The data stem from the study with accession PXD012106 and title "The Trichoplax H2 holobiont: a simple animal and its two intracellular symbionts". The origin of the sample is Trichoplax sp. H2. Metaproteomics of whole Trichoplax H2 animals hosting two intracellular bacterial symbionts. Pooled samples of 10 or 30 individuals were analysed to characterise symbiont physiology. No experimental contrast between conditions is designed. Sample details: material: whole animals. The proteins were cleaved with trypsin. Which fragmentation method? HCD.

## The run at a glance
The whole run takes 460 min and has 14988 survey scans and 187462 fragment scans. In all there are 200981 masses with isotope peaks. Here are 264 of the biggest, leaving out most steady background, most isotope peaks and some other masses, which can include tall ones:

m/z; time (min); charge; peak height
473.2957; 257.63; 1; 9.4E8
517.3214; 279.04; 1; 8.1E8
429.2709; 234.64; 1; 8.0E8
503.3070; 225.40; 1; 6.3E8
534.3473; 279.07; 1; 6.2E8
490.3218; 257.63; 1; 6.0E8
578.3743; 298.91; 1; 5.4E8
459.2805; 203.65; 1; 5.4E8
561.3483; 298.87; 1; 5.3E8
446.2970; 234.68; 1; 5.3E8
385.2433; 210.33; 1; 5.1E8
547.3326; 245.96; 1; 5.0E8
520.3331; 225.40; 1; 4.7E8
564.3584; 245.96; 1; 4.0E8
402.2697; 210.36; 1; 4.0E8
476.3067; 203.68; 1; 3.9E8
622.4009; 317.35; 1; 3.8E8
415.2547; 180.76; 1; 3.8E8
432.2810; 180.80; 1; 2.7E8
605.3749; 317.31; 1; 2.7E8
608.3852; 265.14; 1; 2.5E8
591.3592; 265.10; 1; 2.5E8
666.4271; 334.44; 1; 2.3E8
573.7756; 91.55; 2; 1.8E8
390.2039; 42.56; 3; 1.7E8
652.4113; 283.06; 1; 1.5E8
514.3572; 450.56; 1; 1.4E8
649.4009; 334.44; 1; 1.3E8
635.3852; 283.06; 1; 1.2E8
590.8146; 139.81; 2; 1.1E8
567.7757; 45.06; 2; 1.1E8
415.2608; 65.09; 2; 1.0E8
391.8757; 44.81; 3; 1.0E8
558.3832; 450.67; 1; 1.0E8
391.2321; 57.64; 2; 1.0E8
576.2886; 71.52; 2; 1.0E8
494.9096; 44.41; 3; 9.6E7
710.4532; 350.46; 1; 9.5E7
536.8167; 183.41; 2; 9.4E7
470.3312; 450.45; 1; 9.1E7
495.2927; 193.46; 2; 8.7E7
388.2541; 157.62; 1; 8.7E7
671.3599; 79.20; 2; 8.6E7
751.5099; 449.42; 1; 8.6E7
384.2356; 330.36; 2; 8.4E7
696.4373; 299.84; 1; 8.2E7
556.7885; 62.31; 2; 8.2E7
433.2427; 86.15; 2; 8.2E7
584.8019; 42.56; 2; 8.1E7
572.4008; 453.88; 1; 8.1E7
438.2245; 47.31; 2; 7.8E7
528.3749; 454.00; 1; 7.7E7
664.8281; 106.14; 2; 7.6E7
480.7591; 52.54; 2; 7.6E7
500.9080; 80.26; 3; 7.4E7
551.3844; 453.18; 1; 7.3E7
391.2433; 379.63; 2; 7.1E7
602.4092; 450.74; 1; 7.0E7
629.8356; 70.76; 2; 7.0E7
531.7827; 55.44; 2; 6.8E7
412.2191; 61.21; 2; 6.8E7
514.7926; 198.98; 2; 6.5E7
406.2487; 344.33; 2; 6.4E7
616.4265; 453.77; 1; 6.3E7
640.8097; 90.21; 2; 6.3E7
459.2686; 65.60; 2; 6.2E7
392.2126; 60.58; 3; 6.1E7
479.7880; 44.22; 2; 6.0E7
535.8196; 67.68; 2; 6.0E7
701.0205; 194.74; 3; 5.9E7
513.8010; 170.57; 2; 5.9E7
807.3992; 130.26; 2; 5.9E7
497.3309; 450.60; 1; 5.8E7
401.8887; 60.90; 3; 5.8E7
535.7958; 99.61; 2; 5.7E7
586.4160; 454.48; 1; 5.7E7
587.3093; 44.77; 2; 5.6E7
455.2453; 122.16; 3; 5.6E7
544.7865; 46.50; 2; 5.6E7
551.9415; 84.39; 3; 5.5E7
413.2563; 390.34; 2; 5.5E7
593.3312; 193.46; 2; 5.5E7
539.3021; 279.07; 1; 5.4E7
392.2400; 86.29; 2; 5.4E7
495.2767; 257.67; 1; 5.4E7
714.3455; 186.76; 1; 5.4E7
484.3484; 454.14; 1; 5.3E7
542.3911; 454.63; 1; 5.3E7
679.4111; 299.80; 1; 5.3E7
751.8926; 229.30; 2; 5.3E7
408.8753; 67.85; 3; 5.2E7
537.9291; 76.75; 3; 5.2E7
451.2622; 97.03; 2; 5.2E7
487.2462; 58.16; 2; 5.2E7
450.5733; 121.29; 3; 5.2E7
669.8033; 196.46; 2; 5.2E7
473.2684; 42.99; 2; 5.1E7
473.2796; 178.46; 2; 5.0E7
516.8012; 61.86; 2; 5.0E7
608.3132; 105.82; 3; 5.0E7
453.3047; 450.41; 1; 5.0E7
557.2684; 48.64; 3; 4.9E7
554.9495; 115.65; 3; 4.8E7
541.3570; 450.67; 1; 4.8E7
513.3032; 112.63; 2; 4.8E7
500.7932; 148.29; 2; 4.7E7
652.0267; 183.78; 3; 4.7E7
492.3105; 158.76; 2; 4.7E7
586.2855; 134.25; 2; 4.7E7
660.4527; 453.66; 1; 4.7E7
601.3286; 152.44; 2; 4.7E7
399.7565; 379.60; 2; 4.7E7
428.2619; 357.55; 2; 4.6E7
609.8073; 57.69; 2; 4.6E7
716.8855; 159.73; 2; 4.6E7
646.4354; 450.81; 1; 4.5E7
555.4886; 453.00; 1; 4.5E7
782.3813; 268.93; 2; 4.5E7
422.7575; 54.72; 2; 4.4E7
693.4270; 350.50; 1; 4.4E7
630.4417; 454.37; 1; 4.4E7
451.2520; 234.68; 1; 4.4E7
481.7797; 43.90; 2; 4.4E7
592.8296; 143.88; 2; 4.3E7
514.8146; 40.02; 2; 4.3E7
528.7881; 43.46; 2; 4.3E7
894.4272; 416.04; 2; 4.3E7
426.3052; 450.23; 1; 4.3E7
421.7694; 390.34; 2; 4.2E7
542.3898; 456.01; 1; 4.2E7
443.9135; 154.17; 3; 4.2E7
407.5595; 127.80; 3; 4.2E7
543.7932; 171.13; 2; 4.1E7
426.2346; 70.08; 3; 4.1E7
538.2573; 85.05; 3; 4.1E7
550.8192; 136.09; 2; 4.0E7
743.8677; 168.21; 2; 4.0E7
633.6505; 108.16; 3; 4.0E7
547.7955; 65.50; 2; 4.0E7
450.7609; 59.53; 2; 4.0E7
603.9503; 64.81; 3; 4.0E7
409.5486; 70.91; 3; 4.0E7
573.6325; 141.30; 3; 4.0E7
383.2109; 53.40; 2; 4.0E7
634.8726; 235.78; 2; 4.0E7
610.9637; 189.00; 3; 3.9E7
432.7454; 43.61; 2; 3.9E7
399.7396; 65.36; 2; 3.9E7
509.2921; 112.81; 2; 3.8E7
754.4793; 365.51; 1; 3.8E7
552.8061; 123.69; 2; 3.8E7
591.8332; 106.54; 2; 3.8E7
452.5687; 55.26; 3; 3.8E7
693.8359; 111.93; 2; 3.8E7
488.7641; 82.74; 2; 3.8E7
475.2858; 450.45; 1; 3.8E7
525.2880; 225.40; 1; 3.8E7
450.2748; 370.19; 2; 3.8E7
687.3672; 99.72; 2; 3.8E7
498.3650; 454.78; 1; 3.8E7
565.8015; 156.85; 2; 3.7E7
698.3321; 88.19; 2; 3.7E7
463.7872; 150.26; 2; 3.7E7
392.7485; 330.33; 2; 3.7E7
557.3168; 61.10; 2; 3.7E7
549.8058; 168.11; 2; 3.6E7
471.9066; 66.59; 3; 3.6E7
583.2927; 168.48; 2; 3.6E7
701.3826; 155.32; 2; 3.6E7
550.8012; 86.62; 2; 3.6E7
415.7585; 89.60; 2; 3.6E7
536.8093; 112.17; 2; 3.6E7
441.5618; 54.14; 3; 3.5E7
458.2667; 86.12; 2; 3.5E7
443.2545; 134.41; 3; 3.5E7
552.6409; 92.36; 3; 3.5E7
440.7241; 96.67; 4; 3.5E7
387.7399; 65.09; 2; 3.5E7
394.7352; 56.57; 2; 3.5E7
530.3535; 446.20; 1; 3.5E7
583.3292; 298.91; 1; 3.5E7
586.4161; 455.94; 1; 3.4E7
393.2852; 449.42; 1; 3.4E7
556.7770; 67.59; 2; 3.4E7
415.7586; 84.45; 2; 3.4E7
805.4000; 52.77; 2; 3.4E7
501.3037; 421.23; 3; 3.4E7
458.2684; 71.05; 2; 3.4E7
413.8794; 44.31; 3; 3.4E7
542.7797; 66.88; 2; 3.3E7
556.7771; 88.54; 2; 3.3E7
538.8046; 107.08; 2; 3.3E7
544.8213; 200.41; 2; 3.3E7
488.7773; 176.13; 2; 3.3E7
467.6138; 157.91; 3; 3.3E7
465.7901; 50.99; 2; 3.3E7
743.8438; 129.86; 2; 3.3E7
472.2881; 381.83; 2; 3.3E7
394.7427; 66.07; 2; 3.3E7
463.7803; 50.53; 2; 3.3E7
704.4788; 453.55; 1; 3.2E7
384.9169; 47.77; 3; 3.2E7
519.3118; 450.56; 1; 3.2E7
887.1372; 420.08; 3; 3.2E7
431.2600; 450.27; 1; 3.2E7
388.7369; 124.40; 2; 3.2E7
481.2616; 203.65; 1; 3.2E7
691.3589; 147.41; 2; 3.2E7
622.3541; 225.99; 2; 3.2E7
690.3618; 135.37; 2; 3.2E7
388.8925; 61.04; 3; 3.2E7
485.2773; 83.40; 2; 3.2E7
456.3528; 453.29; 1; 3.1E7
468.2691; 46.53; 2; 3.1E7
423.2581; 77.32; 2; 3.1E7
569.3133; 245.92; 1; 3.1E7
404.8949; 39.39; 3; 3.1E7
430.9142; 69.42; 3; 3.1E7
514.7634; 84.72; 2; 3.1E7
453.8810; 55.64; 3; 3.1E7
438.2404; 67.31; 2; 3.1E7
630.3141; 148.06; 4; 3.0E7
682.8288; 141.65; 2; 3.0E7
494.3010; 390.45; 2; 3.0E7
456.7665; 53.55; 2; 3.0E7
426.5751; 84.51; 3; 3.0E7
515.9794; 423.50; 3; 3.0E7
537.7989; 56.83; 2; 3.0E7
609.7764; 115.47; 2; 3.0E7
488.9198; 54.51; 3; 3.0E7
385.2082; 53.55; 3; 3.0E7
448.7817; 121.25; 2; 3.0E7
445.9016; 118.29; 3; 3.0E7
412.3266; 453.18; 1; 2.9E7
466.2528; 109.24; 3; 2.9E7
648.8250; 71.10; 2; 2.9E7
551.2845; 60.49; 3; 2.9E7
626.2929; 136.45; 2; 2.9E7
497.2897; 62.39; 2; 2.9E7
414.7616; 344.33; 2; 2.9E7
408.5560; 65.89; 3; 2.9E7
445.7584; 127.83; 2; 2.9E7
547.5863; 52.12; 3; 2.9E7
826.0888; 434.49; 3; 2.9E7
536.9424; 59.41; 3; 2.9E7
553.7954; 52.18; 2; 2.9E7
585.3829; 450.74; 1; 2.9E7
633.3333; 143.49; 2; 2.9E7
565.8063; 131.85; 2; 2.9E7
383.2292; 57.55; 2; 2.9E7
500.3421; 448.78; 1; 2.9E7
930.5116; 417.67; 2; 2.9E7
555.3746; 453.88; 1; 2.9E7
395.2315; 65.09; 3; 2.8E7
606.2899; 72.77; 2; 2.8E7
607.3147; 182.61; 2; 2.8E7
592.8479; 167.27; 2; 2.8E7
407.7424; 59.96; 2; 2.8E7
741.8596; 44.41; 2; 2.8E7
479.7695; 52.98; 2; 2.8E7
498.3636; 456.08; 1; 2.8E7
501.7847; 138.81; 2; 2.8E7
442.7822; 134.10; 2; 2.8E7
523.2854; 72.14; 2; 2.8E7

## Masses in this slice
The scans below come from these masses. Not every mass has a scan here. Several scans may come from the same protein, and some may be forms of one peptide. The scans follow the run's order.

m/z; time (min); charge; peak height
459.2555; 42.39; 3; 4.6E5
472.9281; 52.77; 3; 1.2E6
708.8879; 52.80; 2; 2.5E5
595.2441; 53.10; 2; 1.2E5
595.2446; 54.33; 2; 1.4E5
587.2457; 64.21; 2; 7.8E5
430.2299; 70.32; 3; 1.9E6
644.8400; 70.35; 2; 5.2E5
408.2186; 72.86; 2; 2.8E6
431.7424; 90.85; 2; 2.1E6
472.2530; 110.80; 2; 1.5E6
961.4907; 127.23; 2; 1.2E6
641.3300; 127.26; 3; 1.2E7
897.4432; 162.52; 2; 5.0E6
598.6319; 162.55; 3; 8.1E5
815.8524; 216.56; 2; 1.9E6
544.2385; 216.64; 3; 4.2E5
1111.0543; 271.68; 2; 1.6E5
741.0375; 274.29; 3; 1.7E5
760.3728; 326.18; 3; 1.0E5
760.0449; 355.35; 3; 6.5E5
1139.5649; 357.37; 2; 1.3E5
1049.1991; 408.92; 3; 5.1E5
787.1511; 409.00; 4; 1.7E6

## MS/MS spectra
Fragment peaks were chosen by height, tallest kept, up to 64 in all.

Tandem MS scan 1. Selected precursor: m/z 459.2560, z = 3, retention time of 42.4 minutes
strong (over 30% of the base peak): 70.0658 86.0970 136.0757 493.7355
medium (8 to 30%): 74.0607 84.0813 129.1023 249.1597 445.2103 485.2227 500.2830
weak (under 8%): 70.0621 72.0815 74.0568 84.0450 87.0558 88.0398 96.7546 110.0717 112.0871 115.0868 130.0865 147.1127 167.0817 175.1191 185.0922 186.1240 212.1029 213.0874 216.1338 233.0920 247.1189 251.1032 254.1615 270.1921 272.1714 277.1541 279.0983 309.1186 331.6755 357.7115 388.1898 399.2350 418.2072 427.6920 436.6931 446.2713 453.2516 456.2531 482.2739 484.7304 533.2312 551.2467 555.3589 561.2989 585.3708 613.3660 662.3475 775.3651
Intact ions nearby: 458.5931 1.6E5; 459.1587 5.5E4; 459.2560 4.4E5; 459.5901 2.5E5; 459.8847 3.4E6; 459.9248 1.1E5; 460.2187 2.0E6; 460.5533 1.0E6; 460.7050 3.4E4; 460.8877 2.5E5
Interpretation: RLETLTTDNGKK
Estimated probability: 0.99
Could also be: none in contention
Source protein: Delta(14)-sterol reductase ERG24 (TRIADDRAFT_32223, B3SAI9, Trichoplax adhaerens)
Peak labels: 86.10 [imm. L/I], 74.06 [y1++], 129.10 [y1-H2O+], 500.28 [b4+], 84.08 [imm. K-NH3], 613.37 [b5+], 87.06 [imm. N], 399.24 [b3+], 130.09 [y1-NH3+], 446.27 [y4+], 147.11 [y1+], 482.27 [b4-H2O+], 662.35 [y6+], 84.05 [imm. E-H2O], 88.04 [imm. D], 331.68 [y6++], 561.30 [y5+], 585.37 [a5+], 453.25 [prec-H2O+++], 112.09 [imm. R-NH3], 270.19 [b2+], 357.71 [b6++]

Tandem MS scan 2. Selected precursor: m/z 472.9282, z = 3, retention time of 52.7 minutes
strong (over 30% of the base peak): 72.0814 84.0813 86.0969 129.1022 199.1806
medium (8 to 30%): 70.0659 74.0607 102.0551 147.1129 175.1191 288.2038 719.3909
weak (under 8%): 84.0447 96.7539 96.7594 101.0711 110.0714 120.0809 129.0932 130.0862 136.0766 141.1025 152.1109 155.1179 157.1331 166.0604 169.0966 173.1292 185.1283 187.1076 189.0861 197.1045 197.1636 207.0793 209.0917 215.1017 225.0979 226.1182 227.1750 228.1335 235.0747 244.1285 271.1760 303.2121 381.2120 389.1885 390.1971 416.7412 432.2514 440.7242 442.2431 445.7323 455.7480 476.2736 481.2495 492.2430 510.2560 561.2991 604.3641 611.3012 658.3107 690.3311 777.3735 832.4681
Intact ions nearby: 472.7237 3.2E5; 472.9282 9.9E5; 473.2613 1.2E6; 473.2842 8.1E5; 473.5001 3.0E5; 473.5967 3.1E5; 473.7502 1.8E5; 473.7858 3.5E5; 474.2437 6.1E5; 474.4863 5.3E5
Interpretation: VDKLALSEEERK
Estimated probability: 0.99
Could also be: none in contention
Source protein: Clathrin heavy chain (TRIADDRAFT_51044, B3SAN9, Trichoplax adhaerens)
Peak labels: 86.10 [imm. L/I], 72.08 [imm. V], 129.10 [y1-H2O+], 84.08 [imm. K-NH3], 147.11 [y1+], 102.06 [imm. E], 74.06 [y1++], 130.09 [y1-NH3+], 244.13 [int DK], 561.30 [y4+], 84.04 [imm. E-H2O], 187.11 [a2+], 777.37 [y6+], 185.13 [int LA], 432.25 [y3+], 157.13 [int LA-CO], 445.73 [y7++], 389.19 [y6++], 215.10 [b2+], 690.33 [y5+], 481.25 [y8++], 303.21 [y2+], 152.11 [y2++]

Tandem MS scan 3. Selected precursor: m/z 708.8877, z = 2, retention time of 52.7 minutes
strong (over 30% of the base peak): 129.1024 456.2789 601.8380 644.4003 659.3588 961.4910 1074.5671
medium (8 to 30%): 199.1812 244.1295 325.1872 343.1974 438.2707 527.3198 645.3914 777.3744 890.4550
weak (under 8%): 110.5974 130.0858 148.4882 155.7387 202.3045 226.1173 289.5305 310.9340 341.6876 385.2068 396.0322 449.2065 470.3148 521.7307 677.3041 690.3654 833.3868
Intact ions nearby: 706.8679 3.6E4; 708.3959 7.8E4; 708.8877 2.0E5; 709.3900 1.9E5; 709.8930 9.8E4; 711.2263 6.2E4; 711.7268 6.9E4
Interpretation: VDKLALSEEERK
Estimated probability: 0.99
Could also be: none in contention
Source protein: Clathrin heavy chain (TRIADDRAFT_51044, B3SAN9, Trichoplax adhaerens)
Peak labels: 129.10 [y1-H2O+], 961.49 [y8+], 601.84 [y10++], 456.28 [b4+], 659.36 [y11++], 1074.57 [y9+], 890.46 [y7+], 527.32 [b5+], 438.27 [b4-H2O+], 244.13 [int DK], 777.37 [y6+], 325.19 [b3-H2O+], 343.20 [b3+], 130.09 [y1-NH3+]

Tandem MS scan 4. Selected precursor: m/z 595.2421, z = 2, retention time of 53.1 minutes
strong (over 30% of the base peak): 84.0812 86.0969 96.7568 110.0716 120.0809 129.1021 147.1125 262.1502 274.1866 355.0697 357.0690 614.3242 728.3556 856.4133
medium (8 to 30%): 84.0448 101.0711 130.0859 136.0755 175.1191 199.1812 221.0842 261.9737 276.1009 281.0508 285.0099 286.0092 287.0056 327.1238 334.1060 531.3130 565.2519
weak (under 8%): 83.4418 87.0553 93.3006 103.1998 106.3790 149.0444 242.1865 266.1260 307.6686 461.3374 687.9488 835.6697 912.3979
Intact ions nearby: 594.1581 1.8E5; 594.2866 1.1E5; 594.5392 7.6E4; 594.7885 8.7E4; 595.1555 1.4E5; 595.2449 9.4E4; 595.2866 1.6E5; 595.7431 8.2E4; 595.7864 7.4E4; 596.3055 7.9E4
Interpretation: DAM[Oxidation]QYTSDSR
Estimated probability: 0.90
Could also be: none in contention
Source protein: Clathrin heavy chain (TRIADDRAFT_51044, B3SAN9, Trichoplax adhaerens)
Peak labels: 262.15 [y2+], 175.12 [y1+], 334.11 [b3+], 565.25 [y5+], 84.04 [imm. Q-NH3], 101.07 [imm. Q], 136.08 [imm. Y]

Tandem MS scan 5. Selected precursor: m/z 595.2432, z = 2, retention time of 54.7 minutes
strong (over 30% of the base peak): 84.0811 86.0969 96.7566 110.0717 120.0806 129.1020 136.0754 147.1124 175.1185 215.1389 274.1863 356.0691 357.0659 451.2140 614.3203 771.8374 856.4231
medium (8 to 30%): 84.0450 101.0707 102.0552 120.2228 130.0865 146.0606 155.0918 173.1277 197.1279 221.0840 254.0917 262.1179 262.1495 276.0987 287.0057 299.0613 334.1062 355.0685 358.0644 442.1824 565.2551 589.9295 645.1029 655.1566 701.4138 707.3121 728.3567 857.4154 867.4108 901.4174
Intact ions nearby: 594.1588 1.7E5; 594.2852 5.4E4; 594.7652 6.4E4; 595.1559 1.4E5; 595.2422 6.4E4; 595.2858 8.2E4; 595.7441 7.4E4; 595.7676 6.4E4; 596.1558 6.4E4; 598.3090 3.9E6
The same precursor as scan 4, but 2 min later. Shared peaks include scan 4's b3+, y1+, y2+ and y5+.
Interpretation: DAM[Oxidation]QYTSDSR
Estimated probability: 0.90
Could also be: none in contention
Source protein: Clathrin heavy chain (TRIADDRAFT_51044, B3SAN9, Trichoplax adhaerens)
Peak labels: 175.12 [y1+], 136.08 [imm. Y], 84.05 [imm. Q-NH3], 262.15 [y2+], 565.26 [y5+], 334.11 [b3+], 101.07 [imm. Q]

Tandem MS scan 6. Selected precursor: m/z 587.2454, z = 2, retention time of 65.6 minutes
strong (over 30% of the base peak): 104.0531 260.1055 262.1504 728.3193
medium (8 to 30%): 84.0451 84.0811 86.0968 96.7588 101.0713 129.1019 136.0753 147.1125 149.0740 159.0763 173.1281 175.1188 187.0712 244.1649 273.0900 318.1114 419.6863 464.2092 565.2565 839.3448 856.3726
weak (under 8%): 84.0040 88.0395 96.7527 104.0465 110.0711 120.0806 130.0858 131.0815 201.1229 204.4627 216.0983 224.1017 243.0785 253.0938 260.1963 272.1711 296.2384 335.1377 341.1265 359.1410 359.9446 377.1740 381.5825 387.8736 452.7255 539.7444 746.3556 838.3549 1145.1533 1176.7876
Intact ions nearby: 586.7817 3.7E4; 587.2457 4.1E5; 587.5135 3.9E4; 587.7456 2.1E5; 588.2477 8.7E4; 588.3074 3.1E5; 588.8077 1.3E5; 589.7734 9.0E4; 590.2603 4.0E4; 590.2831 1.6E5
Compared with scan 4, the neutral mass is about 15.99 Da lighter. Shared peaks include that scan's y1+, y2+ and y5+. Shifted by that mass: that scan's b3+ to 318.11.
Interpretation: DAMQYTSDSR
Estimated probability: 0.99
Could also be: none in contention
Source protein: Clathrin heavy chain (TRIADDRAFT_51044, B3SAN9, Trichoplax adhaerens)
Peak labels: 104.05 [imm. M], 728.32 [y6+], 262.15 [y2+], 260.11 [int MQ], 187.07 [b2+], 856.37 [y7+], 565.26 [y5+], 159.08 [a2+], 136.08 [imm. Y], 84.05 [imm. Q-NH3], 175.12 [y1+], 839.34 [y7-NH3+], 464.21 [y4+], 419.69 [y7-H2O++], 101.07 [imm. Q], 318.11 [b3+], 88.04 [a1+], 377.17 [y3+]

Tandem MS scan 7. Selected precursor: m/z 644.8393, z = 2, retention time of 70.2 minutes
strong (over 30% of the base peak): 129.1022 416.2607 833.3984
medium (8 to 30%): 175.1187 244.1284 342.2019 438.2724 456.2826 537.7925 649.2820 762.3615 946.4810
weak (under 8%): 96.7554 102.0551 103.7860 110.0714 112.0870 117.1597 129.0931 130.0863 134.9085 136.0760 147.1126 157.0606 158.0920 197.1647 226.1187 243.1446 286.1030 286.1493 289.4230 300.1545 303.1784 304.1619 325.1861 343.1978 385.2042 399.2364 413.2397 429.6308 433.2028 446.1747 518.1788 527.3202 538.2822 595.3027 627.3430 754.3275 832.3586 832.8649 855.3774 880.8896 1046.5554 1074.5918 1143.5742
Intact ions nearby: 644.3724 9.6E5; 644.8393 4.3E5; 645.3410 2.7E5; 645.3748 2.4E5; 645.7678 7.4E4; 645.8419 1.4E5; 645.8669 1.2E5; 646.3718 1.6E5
Against scan 3, the neutral mass is about 128.10 Da lighter. Recurring here: scan 3's b3+, b4+ and b5+. Moved by the same mass, divided by the ion's charge: scan 3's y6+ to 649.28 (y5+ here), y7+ to 762.36 (y6+ here), y8+ to 833.40 (y7+ here), y9+ to 946.48 (y8+ here), y10++ to 537.79 (y9++ here).
Interpretation: VDKLALSEEER
Estimated probability: 0.99
Could also be: none in contention
Source protein: Clathrin heavy chain (TRIADDRAFT_51044, B3SAN9, Trichoplax adhaerens)
Peak labels: 833.40 [y7+], 946.48 [y8+], 175.12 [y1+], 762.36 [y6+], 456.28 [b4+], 537.79 [y9++], 438.27 [b4-H2O+], 244.13 [int DK], 649.28 [y5+], 158.09 [y1-NH3+], 304.16 [y2+], 343.20 [b3+], 325.19 [b3-H2O+], 286.15 [y2-H2O+], 102.06 [imm. E], 433.20 [y3+], 112.09 [imm. R-NH3], 595.30 [y10++], 527.32 [b5+], 1074.59 [y9+]

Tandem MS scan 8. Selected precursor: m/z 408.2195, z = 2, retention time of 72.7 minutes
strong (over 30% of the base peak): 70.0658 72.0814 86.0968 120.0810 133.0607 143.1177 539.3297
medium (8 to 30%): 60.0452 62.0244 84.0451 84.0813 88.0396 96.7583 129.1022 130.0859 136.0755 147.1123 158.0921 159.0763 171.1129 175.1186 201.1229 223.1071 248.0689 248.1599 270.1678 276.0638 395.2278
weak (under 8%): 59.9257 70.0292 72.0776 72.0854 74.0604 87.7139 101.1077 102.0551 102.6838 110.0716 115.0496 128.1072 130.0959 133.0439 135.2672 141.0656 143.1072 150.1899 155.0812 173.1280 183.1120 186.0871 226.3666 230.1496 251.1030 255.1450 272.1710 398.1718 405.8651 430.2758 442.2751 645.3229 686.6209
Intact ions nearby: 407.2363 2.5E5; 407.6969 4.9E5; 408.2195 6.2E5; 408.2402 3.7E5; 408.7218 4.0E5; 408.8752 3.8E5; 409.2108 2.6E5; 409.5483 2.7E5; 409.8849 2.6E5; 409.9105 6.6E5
Interpretation: AVSYFTK
Estimated probability: 0.90
Could also be: none in contention
Source protein: Clathrin heavy chain (TRIADDRAFT_51044, B3SAN9, Trichoplax adhaerens)
Peak labels: 72.08 [imm. V], 143.12 [a2+], 120.08 [imm. F], 129.10 [y1-H2O+], 84.08 [imm. K-NH3], 147.11 [y1+], 171.11 [b2+], 136.08 [imm. Y], 248.16 [y2+], 60.05 [imm. S], 130.09 [y1-NH3+], 395.23 [y3+], 645.32 [y5+], 74.06 [imm. T], 101.11 [imm. K], 230.15 [a3+], 398.17 [int SYF]

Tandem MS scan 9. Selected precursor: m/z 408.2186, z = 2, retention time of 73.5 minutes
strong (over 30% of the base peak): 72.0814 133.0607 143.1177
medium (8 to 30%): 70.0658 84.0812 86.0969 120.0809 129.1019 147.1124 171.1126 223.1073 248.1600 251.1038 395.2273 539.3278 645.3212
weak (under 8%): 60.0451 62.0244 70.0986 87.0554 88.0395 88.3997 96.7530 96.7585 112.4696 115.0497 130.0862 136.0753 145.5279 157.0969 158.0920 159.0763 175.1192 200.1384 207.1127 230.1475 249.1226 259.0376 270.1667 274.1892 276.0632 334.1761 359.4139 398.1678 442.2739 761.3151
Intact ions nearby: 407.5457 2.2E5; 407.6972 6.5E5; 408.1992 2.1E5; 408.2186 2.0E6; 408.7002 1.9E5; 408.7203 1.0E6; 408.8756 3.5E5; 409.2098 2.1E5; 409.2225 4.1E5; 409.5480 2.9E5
Same precursor as scan 8. Recurring here: scan 8's b2+, y1+, y2+, y3+ and y5+.
Interpretation: AVSYFTK
Estimated probability: 0.90
Could also be: none in contention
Source protein: Clathrin heavy chain (TRIADDRAFT_51044, B3SAN9, Trichoplax adhaerens)
Peak labels: 143.12 [a2+], 72.08 [imm. V], 171.11 [b2+], 120.08 [imm. F], 129.10 [y1-H2O+], 147.11 [y1+], 84.08 [imm. K-NH3], 251.10 [int SY], 223.11 [int SY-CO], 395.23 [y3+], 248.16 [y2+], 645.32 [y5+], 130.09 [y1-NH3+], 136.08 [imm. Y], 398.17 [int SYF], 60.05 [imm. S], 249.12 [int FT], 230.15 [a3+]

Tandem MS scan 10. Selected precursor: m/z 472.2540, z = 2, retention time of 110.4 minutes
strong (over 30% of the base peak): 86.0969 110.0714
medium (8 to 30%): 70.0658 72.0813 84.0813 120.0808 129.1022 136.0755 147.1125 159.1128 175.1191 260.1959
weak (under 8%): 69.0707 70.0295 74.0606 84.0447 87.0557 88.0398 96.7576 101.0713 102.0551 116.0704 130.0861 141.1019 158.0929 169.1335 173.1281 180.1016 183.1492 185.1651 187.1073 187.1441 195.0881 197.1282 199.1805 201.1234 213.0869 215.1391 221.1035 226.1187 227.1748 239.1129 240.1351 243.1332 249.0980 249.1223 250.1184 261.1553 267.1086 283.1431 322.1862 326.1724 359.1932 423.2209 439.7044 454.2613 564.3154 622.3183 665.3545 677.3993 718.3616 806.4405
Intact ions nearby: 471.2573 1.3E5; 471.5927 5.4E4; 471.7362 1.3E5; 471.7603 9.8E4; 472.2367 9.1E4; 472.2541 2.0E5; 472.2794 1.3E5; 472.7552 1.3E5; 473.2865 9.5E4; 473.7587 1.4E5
Interpretation: HELLEFR
Estimated probability: 0.99
Could also be: none in contention
Source protein: Clathrin heavy chain (TRIADDRAFT_51044, B3SAN9, Trichoplax adhaerens)
Peak labels: 86.10 [imm. L/I], 110.07 [imm. H], 120.08 [imm. F], 175.12 [y1+], 267.11 [b2+], 199.18 [int LL-CO], 322.19 [y2+], 677.40 [y5+], 84.04 [imm. E-H2O], 239.11 [a2+], 102.06 [imm. E], 249.10 [b2-H2O+], 564.32 [y4+], 227.17 [int LL], 215.14 [int EL-CO], 806.44 [y6+], 622.32 [b5+], 158.09 [y1-NH3+], 243.13 [int EL]

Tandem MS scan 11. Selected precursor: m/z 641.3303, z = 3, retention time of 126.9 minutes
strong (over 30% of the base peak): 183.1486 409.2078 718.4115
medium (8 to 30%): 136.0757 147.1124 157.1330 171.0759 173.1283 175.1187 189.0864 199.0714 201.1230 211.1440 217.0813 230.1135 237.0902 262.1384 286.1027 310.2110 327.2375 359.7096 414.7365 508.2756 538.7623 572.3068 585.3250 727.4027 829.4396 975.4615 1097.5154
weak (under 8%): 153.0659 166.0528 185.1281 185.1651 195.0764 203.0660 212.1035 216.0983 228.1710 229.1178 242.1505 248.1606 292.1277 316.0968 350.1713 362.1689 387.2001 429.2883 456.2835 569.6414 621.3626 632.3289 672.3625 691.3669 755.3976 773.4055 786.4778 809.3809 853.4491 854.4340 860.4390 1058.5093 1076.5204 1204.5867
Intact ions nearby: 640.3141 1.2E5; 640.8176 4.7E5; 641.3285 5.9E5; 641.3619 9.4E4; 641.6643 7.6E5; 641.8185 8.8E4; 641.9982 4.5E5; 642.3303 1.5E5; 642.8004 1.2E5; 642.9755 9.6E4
Interpretation: KVVEESTSDTQPIVFDK
Estimated probability: 0.99
Could also be: none in contention
Source protein: Clathrin heavy chain (TRIADDRAFT_51044, B3SAN9, Trichoplax adhaerens)
Peak labels: 718.41 [y6+], 409.21 [y3+], 508.28 [y4+], 359.71 [y6++], 211.14 [b2-NH3+], 975.46 [b9+], 310.21 [b3-NH3+], 262.14 [y2+], 147.11 [y1+], 327.24 [b3+], 189.09 [int ST], 585.33 [b5+], 201.12 [int VE-CO], 572.31 [int PIVFD], 230.11 [int TQ], 171.08 [int ST-H2O], 538.76 [b10++], 199.07 [int ES-H2O], 829.44 [y7-NH3+], 217.08 [int ES], 414.74 [y7-H2O++], 621.36 [y5+], 773.41 [b7+], 456.28 [b4+], 1204.59 [b11+], 1076.52 [b10+], 860.44 [b8+], 212.10 [int TQ-H2O], 672.36 [b6+], 755.40 [b7-H2O+], 229.12 [int VE], 1058.51 [b10-H2O+], 362.17 [int VFD], 228.17 [b2+], 203.07 [int SD], 387.20 [b7++]

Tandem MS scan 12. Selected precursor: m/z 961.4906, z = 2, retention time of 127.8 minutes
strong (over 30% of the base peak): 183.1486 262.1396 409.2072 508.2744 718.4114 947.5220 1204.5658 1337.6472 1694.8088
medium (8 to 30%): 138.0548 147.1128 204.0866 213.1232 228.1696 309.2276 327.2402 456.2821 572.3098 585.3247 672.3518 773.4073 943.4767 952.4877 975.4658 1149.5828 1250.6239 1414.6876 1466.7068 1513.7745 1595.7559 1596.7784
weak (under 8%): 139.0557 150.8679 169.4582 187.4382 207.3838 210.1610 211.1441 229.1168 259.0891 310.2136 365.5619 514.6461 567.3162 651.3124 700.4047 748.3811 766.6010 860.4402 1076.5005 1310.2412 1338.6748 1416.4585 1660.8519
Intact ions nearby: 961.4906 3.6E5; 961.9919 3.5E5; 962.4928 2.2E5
Same neutral mass as scan 11, at another charge. Shared peaks include that scan's b9+, b10+, b11+, y1+, y2+, y3+, y4+ and y6+.
Interpretation: KVVEESTSDTQPIVFDK
Estimated probability: 0.99
Could also be: none in contention
Source protein: Clathrin heavy chain (TRIADDRAFT_51044, B3SAN9, Trichoplax adhaerens)
Peak labels: 409.21 [y3+], 718.41 [y6+], 508.27 [y4+], 1204.57 [b11+], 1337.65 [y12+], 1694.81 [y15+], 262.14 [y2+], 947.52 [y8+], 1595.76 [y14+], 1513.77 [b14+], 1149.58 [y10+], 1250.62 [y11+], 952.49 [prec-H2O++], 147.11 [y1+], 1466.71 [y13+], 327.24 [b3+], 1414.69 [b13+], 572.31 [int PIVFD], 585.32 [b5+], 456.28 [b4+], 228.17 [b2+], 773.41 [b7+], 975.47 [b9+], 309.23 [b3-H2O+], 672.35 [b6+], 1076.50 [b10+], 211.14 [b2-NH3+], 1660.85 [b15+], 860.44 [b8+], 229.12 [int VE], 651.31 [b12++], 748.38 [b14-H2O++], 567.32 [b5-H2O+], 310.21 [b3-NH3+], 700.40 [y6-H2O+], 210.16 [b2-H2O+]

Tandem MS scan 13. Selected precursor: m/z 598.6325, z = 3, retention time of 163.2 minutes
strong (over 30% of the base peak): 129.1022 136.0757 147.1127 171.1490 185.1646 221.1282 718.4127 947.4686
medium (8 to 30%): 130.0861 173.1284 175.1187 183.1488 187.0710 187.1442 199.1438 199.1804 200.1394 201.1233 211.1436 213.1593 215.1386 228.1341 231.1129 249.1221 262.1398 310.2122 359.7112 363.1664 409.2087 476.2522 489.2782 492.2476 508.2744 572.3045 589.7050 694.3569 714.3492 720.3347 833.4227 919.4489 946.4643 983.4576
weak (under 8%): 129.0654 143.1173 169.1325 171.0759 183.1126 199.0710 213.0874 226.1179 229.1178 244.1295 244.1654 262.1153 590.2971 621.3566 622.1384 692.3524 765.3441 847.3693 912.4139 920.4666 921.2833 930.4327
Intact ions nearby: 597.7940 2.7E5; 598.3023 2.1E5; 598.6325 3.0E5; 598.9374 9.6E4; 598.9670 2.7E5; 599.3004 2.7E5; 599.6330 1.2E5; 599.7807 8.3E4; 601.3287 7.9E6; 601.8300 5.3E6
Compared with scan 12, the neutral mass is about 128.09 Da lighter. The peaks in common include that scan's y1+, y2+, y3+, y4+ and y6+. Moved by the same mass: scan 12's b3+ to 199.14 (b2+ here), b9+ to 847.37 (b8+ here).
Interpretation: VVEESTSDTQPIVFDK
Estimated probability: 0.99
Could also be: none in contention
Source protein: Clathrin heavy chain (TRIADDRAFT_51044, B3SAN9, Trichoplax adhaerens)
Peak labels: 718.41 [y6+], 171.15 [a2+], 129.10 [y1-H2O+], 147.11 [y1+], 508.27 [y4+], 409.21 [y3+], 199.14 [b2+], 359.71 [y6++], 130.09 [y1-NH3+], 262.14 [y2+], 310.21 [int PIV], 572.30 [int PIVFD], 244.13 [y2-H2O+], 847.37 [b8+], 621.36 [y5+]

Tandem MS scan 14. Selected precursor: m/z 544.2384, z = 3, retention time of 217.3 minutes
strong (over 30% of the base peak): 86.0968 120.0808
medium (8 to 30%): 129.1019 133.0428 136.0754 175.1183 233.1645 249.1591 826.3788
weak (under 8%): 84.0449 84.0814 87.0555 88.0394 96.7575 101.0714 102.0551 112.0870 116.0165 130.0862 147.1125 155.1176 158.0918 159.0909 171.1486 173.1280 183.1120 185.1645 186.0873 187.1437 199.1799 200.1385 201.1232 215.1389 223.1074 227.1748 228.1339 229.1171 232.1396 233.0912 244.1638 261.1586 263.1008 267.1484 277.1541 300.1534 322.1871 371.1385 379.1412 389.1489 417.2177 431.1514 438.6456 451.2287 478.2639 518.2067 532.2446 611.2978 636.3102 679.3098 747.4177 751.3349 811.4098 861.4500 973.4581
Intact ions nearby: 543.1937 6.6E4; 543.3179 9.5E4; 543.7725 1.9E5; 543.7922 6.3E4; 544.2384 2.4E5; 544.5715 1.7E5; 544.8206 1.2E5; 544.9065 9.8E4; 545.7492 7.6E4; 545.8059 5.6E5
Interpretation: EVC[Carbamidomethyl]FAC[Carbamidomethyl]IDGQEFR
Estimated probability: 0.99
Could also be: none in contention
Source protein: Clathrin heavy chain (TRIADDRAFT_51044, B3SAN9, Trichoplax adhaerens)
Peak labels: 86.10 [imm. L/I], 120.08 [imm. F], 133.04 [imm. C(cam)], 175.12 [y1+], 201.12 [a2+], 636.31 [y5+], 84.04 [imm. E-H2O], 751.33 [y6+], 322.19 [y2+], 371.14 [b3-H2O+], 102.06 [a1+], 186.09 [int GQ], 101.07 [imm. Q], 88.04 [imm. D], 389.15 [b3+], 518.21 [b4-H2O+], 379.14 [int C[Carbamidomethyl]FA], 112.09 [imm. R-NH3], 451.23 [y3+], 229.12 [b2+], 158.09 [y1-NH3+]

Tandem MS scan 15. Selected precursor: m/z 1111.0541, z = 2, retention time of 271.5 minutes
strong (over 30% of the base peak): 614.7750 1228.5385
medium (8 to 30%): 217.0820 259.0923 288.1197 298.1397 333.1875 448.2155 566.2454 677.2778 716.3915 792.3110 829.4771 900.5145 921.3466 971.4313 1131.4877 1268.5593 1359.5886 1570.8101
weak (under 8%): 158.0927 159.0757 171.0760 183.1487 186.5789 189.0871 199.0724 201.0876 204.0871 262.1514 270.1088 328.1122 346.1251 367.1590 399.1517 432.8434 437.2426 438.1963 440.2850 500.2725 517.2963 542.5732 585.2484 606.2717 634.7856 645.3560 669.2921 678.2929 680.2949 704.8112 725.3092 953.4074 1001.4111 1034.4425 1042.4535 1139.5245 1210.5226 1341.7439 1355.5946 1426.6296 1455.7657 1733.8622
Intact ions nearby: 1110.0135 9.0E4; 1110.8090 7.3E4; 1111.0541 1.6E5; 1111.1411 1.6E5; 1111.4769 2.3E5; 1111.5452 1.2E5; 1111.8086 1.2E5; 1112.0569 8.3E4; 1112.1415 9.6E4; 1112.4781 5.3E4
Interpretation: TSIDAYDNLDNVALAQQLEK
Estimated probability: 0.90
Could also be: none in contention
Source protein: Clathrin heavy chain (TRIADDRAFT_51044, B3SAN9, Trichoplax adhaerens)
Peak labels: 716.39 [y6+], 900.51 [y8+], 1570.81 [y14+], 829.48 [y7+], 189.09 [b2+], 645.36 [y5+], 517.30 [y4+], 1733.86 [y15+], 1455.77 [y13+], 500.27 [y4-NH3+], 1341.74 [y12+], 171.08 [b2-H2O+]
Apparently also in the isolation window: LGLGVDDDDAPAESAEASEEMPPLEDNDDASR (3+, m/z 1110.81): 262.15 [y2+], 333.19 [y3+], 440.29 [b5+], 448.22 [y4+], 792.31 [y7+], 971.43 [b10+], 1034.44 [y9+], 1131.49 [y10+], 1139.52 [b12+], 1228.54 [y11+], 1268.56 [b13+], 1355.59 [b14+], 1359.59 [y12+], 1426.63 [b15+]

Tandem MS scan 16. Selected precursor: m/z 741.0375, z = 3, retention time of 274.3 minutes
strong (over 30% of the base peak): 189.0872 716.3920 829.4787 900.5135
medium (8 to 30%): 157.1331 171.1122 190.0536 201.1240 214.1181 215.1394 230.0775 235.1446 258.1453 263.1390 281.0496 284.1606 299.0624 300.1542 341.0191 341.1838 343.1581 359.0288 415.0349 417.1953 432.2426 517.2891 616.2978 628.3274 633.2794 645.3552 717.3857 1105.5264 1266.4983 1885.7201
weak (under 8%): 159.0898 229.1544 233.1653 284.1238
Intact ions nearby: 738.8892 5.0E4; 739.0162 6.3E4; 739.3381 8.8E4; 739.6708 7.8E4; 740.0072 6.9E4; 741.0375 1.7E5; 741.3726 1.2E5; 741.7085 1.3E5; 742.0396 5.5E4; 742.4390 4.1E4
The same neutral mass as scan 15, in a different charge state, but 3 min later. Recurring here: scan 15's b2+, y4+, y5+, y6+, y7+ and y8+.
Interpretation: TSIDAYDNLDNVALAQQLEK
Estimated probability: 0.90
Could also be: none in contention
Source protein: Clathrin heavy chain (TRIADDRAFT_51044, B3SAN9, Trichoplax adhaerens)
Peak labels: 716.39 [y6+], 900.51 [y8+], 829.48 [y7+], 189.09 [b2+], 645.36 [y5+], 343.16 [int DNL], 284.16 [b3-H2O+], 628.33 [y5-NH3+], 517.29 [y4+], 258.15 [y2-H2O+], 417.20 [b4+], 171.11 [int VA], 230.08 [int DN], 633.28 [b6-H2O+], 201.12 [int SI], 300.15 [int IDA], 214.12 [int NV]

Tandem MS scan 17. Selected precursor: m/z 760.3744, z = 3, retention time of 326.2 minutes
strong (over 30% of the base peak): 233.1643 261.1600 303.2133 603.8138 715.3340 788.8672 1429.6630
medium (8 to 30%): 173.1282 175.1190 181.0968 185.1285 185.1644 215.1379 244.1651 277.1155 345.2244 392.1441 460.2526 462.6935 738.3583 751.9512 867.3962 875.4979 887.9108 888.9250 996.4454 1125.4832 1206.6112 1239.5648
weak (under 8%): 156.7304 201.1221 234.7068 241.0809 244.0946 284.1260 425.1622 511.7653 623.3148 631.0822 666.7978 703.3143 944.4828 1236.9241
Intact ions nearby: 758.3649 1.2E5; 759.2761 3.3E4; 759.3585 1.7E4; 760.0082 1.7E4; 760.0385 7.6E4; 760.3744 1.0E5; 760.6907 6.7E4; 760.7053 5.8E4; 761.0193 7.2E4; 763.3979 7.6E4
Interpretation: TVNEALNSVLIEEEDYN[Deamidated]GLR
Estimated probability: 0.90
Could also be: none in contention
Source protein: Clathrin heavy chain (TRIADDRAFT_51044, B3SAN9, Trichoplax adhaerens)
Peak labels: 345.22 [y3+], 175.12 [y1+], 173.13 [a2+], 867.40 [y7+], 996.45 [y8+], 1125.48 [y9+], 460.25 [y4+], 623.31 [y5+], 201.12 [b2+]

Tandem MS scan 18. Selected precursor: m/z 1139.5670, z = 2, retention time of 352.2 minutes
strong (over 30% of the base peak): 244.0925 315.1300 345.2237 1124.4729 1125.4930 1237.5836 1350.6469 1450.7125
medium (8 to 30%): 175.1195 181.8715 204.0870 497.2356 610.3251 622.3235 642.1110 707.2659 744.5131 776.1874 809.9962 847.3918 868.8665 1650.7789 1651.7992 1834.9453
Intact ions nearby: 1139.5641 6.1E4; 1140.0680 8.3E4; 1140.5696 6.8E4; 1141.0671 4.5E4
Against scan 17, this peptide measures about 0.98 Da lighter. Shared peaks include scan 17's y1+ and y3+. Moved by the same mass: that scan's y5+ to 622.32.
Interpretation: TVNEALNSVLIEEEDYNGLR
Estimated probability: 0.90
Could also be: none in contention
Source protein: Clathrin heavy chain (TRIADDRAFT_51044, B3SAN9, Trichoplax adhaerens)
Peak labels: 1350.65 [y11+], 244.09 [int NE], 1124.47 [y9+], 315.13 [int NEA], 345.22 [y3+], 1237.58 [y10+], 622.32 [y5+], 610.33 [b6-H2O+], 497.24 [b5-H2O+], 1834.95 [y16+], 1650.78 [y14+], 175.12 [y1+]

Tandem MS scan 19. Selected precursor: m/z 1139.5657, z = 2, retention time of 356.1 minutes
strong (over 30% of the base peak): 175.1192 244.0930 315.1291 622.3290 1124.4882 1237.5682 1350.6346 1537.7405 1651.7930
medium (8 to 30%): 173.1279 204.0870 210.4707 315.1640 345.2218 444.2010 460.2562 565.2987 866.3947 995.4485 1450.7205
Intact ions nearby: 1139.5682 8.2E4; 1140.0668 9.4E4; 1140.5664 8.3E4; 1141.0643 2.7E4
The same precursor as scan 18, but 4 min later. Recurring here: scan 18's y1+, y3+, y5+, y9+, y10+ and y11+.
Interpretation: TVNEALNSVLIEEEDYNGLR
Estimated probability: 0.99
Could also be: none in contention
Source protein: Clathrin heavy chain (TRIADDRAFT_51044, B3SAN9, Trichoplax adhaerens)
Peak labels: 1350.63 [y11+], 1124.49 [y9+], 244.09 [int NE], 1237.57 [y10+], 315.13 [int NEA], 622.33 [y5+], 175.12 [y1+], 995.45 [y8+], 345.22 [y3+], 866.39 [y7+], 173.13 [a2+], 444.20 [b4+], 315.16 [b3+]

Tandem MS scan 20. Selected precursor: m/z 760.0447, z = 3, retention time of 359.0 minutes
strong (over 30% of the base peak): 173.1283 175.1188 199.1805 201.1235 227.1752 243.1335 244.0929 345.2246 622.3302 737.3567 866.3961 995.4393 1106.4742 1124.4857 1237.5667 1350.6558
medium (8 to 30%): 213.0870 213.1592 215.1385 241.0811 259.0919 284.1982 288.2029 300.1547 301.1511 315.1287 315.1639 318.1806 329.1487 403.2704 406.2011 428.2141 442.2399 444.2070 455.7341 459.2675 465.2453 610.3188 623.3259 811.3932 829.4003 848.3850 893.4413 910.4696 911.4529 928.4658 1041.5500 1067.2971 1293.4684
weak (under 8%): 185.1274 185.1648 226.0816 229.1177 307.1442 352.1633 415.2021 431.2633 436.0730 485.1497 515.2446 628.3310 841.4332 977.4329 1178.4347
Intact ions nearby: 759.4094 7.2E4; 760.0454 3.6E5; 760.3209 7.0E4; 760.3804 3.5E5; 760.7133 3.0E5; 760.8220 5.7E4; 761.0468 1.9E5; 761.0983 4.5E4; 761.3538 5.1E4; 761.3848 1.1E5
Same neutral mass as scan 19, at another charge, but 3 min later. Recurring here: scan 19's y1+, y3+, y5+, y7+, y8+, y9+, y10+ and y11+.
Interpretation: TVNEALNSVLIEEEDYNGLR
Estimated probability: 0.99
Could also be: none in contention
Source protein: Clathrin heavy chain (TRIADDRAFT_51044, B3SAN9, Trichoplax adhaerens)
Peak labels: 173.13 [a2+], 1124.49 [y9+], 199.18 [int LI-CO], 622.33 [y5+], 227.18 [int LI], 201.12 [b2+], 866.40 [y7+], 995.44 [y8+], 345.22 [y3+], 737.36 [y6+], 1237.57 [y10+], 175.12 [y1+], 1350.66 [y11+], 244.09 [int NE], 243.13 [int IE], 1106.47 [y9-H2O+], 241.08 [int EE-H2O], 811.39 [b8-H2O+], 459.27 [y4+], 911.45 [b9-NH3+], 259.09 [int EE], 215.14 [int IE-CO], 315.13 [int NEA], 610.32 [b6-H2O+], 910.47 [b9-H2O+], 288.20 [y2+], 829.40 [b8+], 928.47 [b9+], 442.24 [y4-NH3+], 301.15 [int NSV], 444.21 [b4+], 315.16 [b3+], 1041.55 [b10+], 213.16 [int VL], 428.21 [int NEAL], 848.39 [y7-H2O+], 226.08 [int NE-H2O], 628.33 [b6+], 185.13 [int AL], 515.24 [b5+], 185.16 [int VL-CO], 977.43 [y8-H2O+]

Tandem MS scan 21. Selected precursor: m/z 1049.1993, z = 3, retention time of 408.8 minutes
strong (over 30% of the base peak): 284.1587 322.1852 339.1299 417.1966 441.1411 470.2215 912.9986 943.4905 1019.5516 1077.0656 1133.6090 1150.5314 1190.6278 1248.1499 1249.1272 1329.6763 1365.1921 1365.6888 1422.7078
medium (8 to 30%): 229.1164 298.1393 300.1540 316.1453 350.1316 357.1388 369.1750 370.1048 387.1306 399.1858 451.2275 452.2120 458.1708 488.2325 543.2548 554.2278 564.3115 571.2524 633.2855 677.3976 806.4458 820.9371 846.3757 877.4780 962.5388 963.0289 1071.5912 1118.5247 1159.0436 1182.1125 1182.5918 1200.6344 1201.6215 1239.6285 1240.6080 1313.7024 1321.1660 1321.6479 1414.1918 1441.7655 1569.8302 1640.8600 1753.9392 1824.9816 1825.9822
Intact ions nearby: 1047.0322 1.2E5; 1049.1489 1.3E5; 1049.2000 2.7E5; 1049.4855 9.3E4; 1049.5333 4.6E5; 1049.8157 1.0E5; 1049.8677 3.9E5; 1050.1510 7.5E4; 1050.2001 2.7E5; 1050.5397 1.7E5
Against scan 15, this peptide measures about 924.48 Da heavier. Shifted by that mass: that scan's y4+ to 1441.77 (y11+ here), y5+ to 1569.83 (y12+ here), y6+ to 1640.86 (y13+ here), y7+ to 1753.94 (y14+ here), y8+ to 1824.98 (y15+ here).
Interpretation: TSIDAYDNLDNVALAQQLEKHELLEFR
Estimated probability: 0.99
Could also be: none in contention
Source protein: Clathrin heavy chain (TRIADDRAFT_51044, B3SAN9, Trichoplax adhaerens)
Peak labels: 1248.15 [y21++], 1329.68 [y22++], 1077.07 [y18++], 1365.69 [y23++ iso1], 322.19 [y2+], 1422.71 [y24++], 1190.63 [y20++], 284.16 [b3-H2O+], 1019.55 [y17++], 943.49 [y7+], 913.00 [y15++], 417.20 [b4+], 470.22 [b5-H2O+], 1133.61 [y19++], 1365.19 [y23++], 1640.86 [y13+], 229.12 [int ID], 1200.63 [y9+], 1825.98 [y15+ iso1], 677.40 [y5+], 1071.59 [y8+], 451.23 [y3+], 300.15 [int IDA], 820.94 [y13++], 962.54 [y16++], 806.45 [y6+], 1569.83 [y12+], 1824.98 [y15+], 488.23 [b5+], 1239.63 [y21-NH3++], 877.48 [y14++], 350.13 [int DAY], 399.19 [b4-H2O+], 1313.70 [y10+], 633.29 [b6-H2O+], 564.31 [y4+], 1441.77 [y11+], 1182.11 [y20-NH3++], 1414.19 [y24-NH3++], 1753.94 [y14+], 1321.17 [y22-NH3++]
Apparently also in the isolation window: C[Carbamidomethyl]PEALFQPAFLGMESAGIHETTYNSVM[Oxidation]K (3+, m/z 1048.82): 387.13 [b3+], 458.17 [b4+], 571.25 [b5+], 846.38 [b7+]

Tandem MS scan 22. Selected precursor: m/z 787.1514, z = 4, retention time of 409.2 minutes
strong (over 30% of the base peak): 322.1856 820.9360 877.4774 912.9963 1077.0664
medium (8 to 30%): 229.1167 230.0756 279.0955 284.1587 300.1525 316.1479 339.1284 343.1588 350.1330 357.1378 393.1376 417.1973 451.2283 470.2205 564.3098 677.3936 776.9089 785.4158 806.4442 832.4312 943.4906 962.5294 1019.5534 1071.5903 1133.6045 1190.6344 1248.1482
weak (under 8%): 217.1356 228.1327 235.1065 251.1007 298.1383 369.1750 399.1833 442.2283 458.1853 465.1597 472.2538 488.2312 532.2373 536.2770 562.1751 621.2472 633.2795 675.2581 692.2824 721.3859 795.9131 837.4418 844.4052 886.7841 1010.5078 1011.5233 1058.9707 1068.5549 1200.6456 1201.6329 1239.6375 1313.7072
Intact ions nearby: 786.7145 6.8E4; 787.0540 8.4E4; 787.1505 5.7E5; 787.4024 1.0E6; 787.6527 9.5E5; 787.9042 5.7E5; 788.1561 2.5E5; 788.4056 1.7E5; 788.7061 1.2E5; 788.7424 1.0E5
Same neutral mass as scan 21, at another charge and at about the same time. Recurring here: that scan's y14++, y15++, y16++, y17++, y18++, y19++, y20++ and y21++.
Interpretation: TSIDAYDNLDNVALAQQLEKHELLEFR
Estimated probability: 0.99
Could also be: none in contention
Source protein: Clathrin heavy chain (TRIADDRAFT_51044, B3SAN9, Trichoplax adhaerens)
Peak labels: 913.00 [y15++], 1077.07 [y18++], 877.48 [y14++], 820.94 [y13++], 322.19 [y2+], 1019.55 [y17++], 284.16 [b3-H2O+], 943.49 [y7+], 229.12 [int ID], 1248.15 [y21++], 230.08 [int DN], 962.53 [y16++], 1190.63 [y20++], 417.20 [b4+], 1133.60 [y19++], 393.14 [int YDN], 300.15 [int IDA], 776.91 [y12-NH3++], 279.10 [int YD], 470.22 [b5-H2O+], 343.16 [int DNL], 316.15 [int SID], 677.39 [y5+], 806.44 [y6+], 350.13 [int DAY], 1071.59 [y8+], 451.23 [y3+], 785.42 [y12++], 564.31 [y4+], 832.43 [y21+++], 1200.65 [y9+], 1068.55 [y18-NH3++], 886.78 [y22+++], 633.28 [b6-H2O+], 472.25 [y7++], 488.23 [b5+], 228.13 [int NL], 465.16 [int DAYD], 399.18 [b4-H2O+], 251.10 [int YD-CO], 1239.64 [y21-NH3++], 1313.71 [y10+], 721.39 [y11++], 442.23 [int LDNV], 458.19 [int DNLD], 298.14 [int SID-H2O], 235.11 [int AY]

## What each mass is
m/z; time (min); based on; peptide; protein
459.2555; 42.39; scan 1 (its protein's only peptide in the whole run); RLETLTTDNGKK; Delta(14)-sterol reductase ERG24 (B3SAI9) (rests on one peptide)
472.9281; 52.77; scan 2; VDKLALSEEERK; Clathrin heavy chain (B3SAN9)
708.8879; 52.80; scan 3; VDKLALSEEERK; Clathrin heavy chain (B3SAN9)
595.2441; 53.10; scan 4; DAM[Oxidation]QYTSDSR; Clathrin heavy chain (B3SAN9)
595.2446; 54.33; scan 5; DAM[Oxidation]QYTSDSR; Clathrin heavy chain (B3SAN9)
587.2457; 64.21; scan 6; DAMQYTSDSR; Clathrin heavy chain (B3SAN9)
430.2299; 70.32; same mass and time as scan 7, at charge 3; VDKLALSEEER; Clathrin heavy chain (B3SAN9)
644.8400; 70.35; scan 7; VDKLALSEEER; Clathrin heavy chain (B3SAN9)
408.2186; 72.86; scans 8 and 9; AVSYFTK; Clathrin heavy chain (B3SAN9)
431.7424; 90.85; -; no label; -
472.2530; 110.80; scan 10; HELLEFR; Clathrin heavy chain (B3SAN9)
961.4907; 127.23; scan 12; KVVEESTSDTQPIVFDK; Clathrin heavy chain (B3SAN9)
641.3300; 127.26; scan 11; KVVEESTSDTQPIVFDK; Clathrin heavy chain (B3SAN9)
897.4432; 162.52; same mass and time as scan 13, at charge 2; VVEESTSDTQPIVFDK; Clathrin heavy chain (B3SAN9)
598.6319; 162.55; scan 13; VVEESTSDTQPIVFDK; Clathrin heavy chain (B3SAN9)
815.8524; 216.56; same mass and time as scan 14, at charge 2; EVC[Carbamidomethyl]FAC[Carbamidomethyl]IDGQEFR; Clathrin heavy chain (B3SAN9)
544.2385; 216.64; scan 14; EVC[Carbamidomethyl]FAC[Carbamidomethyl]IDGQEFR; Clathrin heavy chain (B3SAN9)
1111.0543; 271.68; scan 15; TSIDAYDNLDNVALAQQLEK; Clathrin heavy chain (B3SAN9)
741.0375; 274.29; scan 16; TSIDAYDNLDNVALAQQLEK; Clathrin heavy chain (B3SAN9)
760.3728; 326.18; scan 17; TVNEALNSVLIEEEDYN[Deamidated]GLR; Clathrin heavy chain (B3SAN9)
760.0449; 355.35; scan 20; TVNEALNSVLIEEEDYNGLR; Clathrin heavy chain (B3SAN9)
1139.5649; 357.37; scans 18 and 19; TVNEALNSVLIEEEDYNGLR; Clathrin heavy chain (B3SAN9)
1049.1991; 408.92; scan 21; TSIDAYDNLDNVALAQQLEKHELLEFR; Clathrin heavy chain (B3SAN9)
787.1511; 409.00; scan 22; TSIDAYDNLDNVALAQQLEKHELLEFR; Clathrin heavy chain (B3SAN9)

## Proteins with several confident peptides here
- Scans 2, 3, 4, 5, 6, 7, 8, 9, 10, 11, 12, 13, 14, 15, 16, 17, 18, 19, 20, 21 and 22: 11 peptides of Clathrin heavy chain (TRIADDRAFT_51044, B3SAN9, Trichoplax adhaerens). These scans cover residues 1257-1269, 1437-1443, 1464-1510, 1538-1547 and 1612-1639 of its 1690 residues.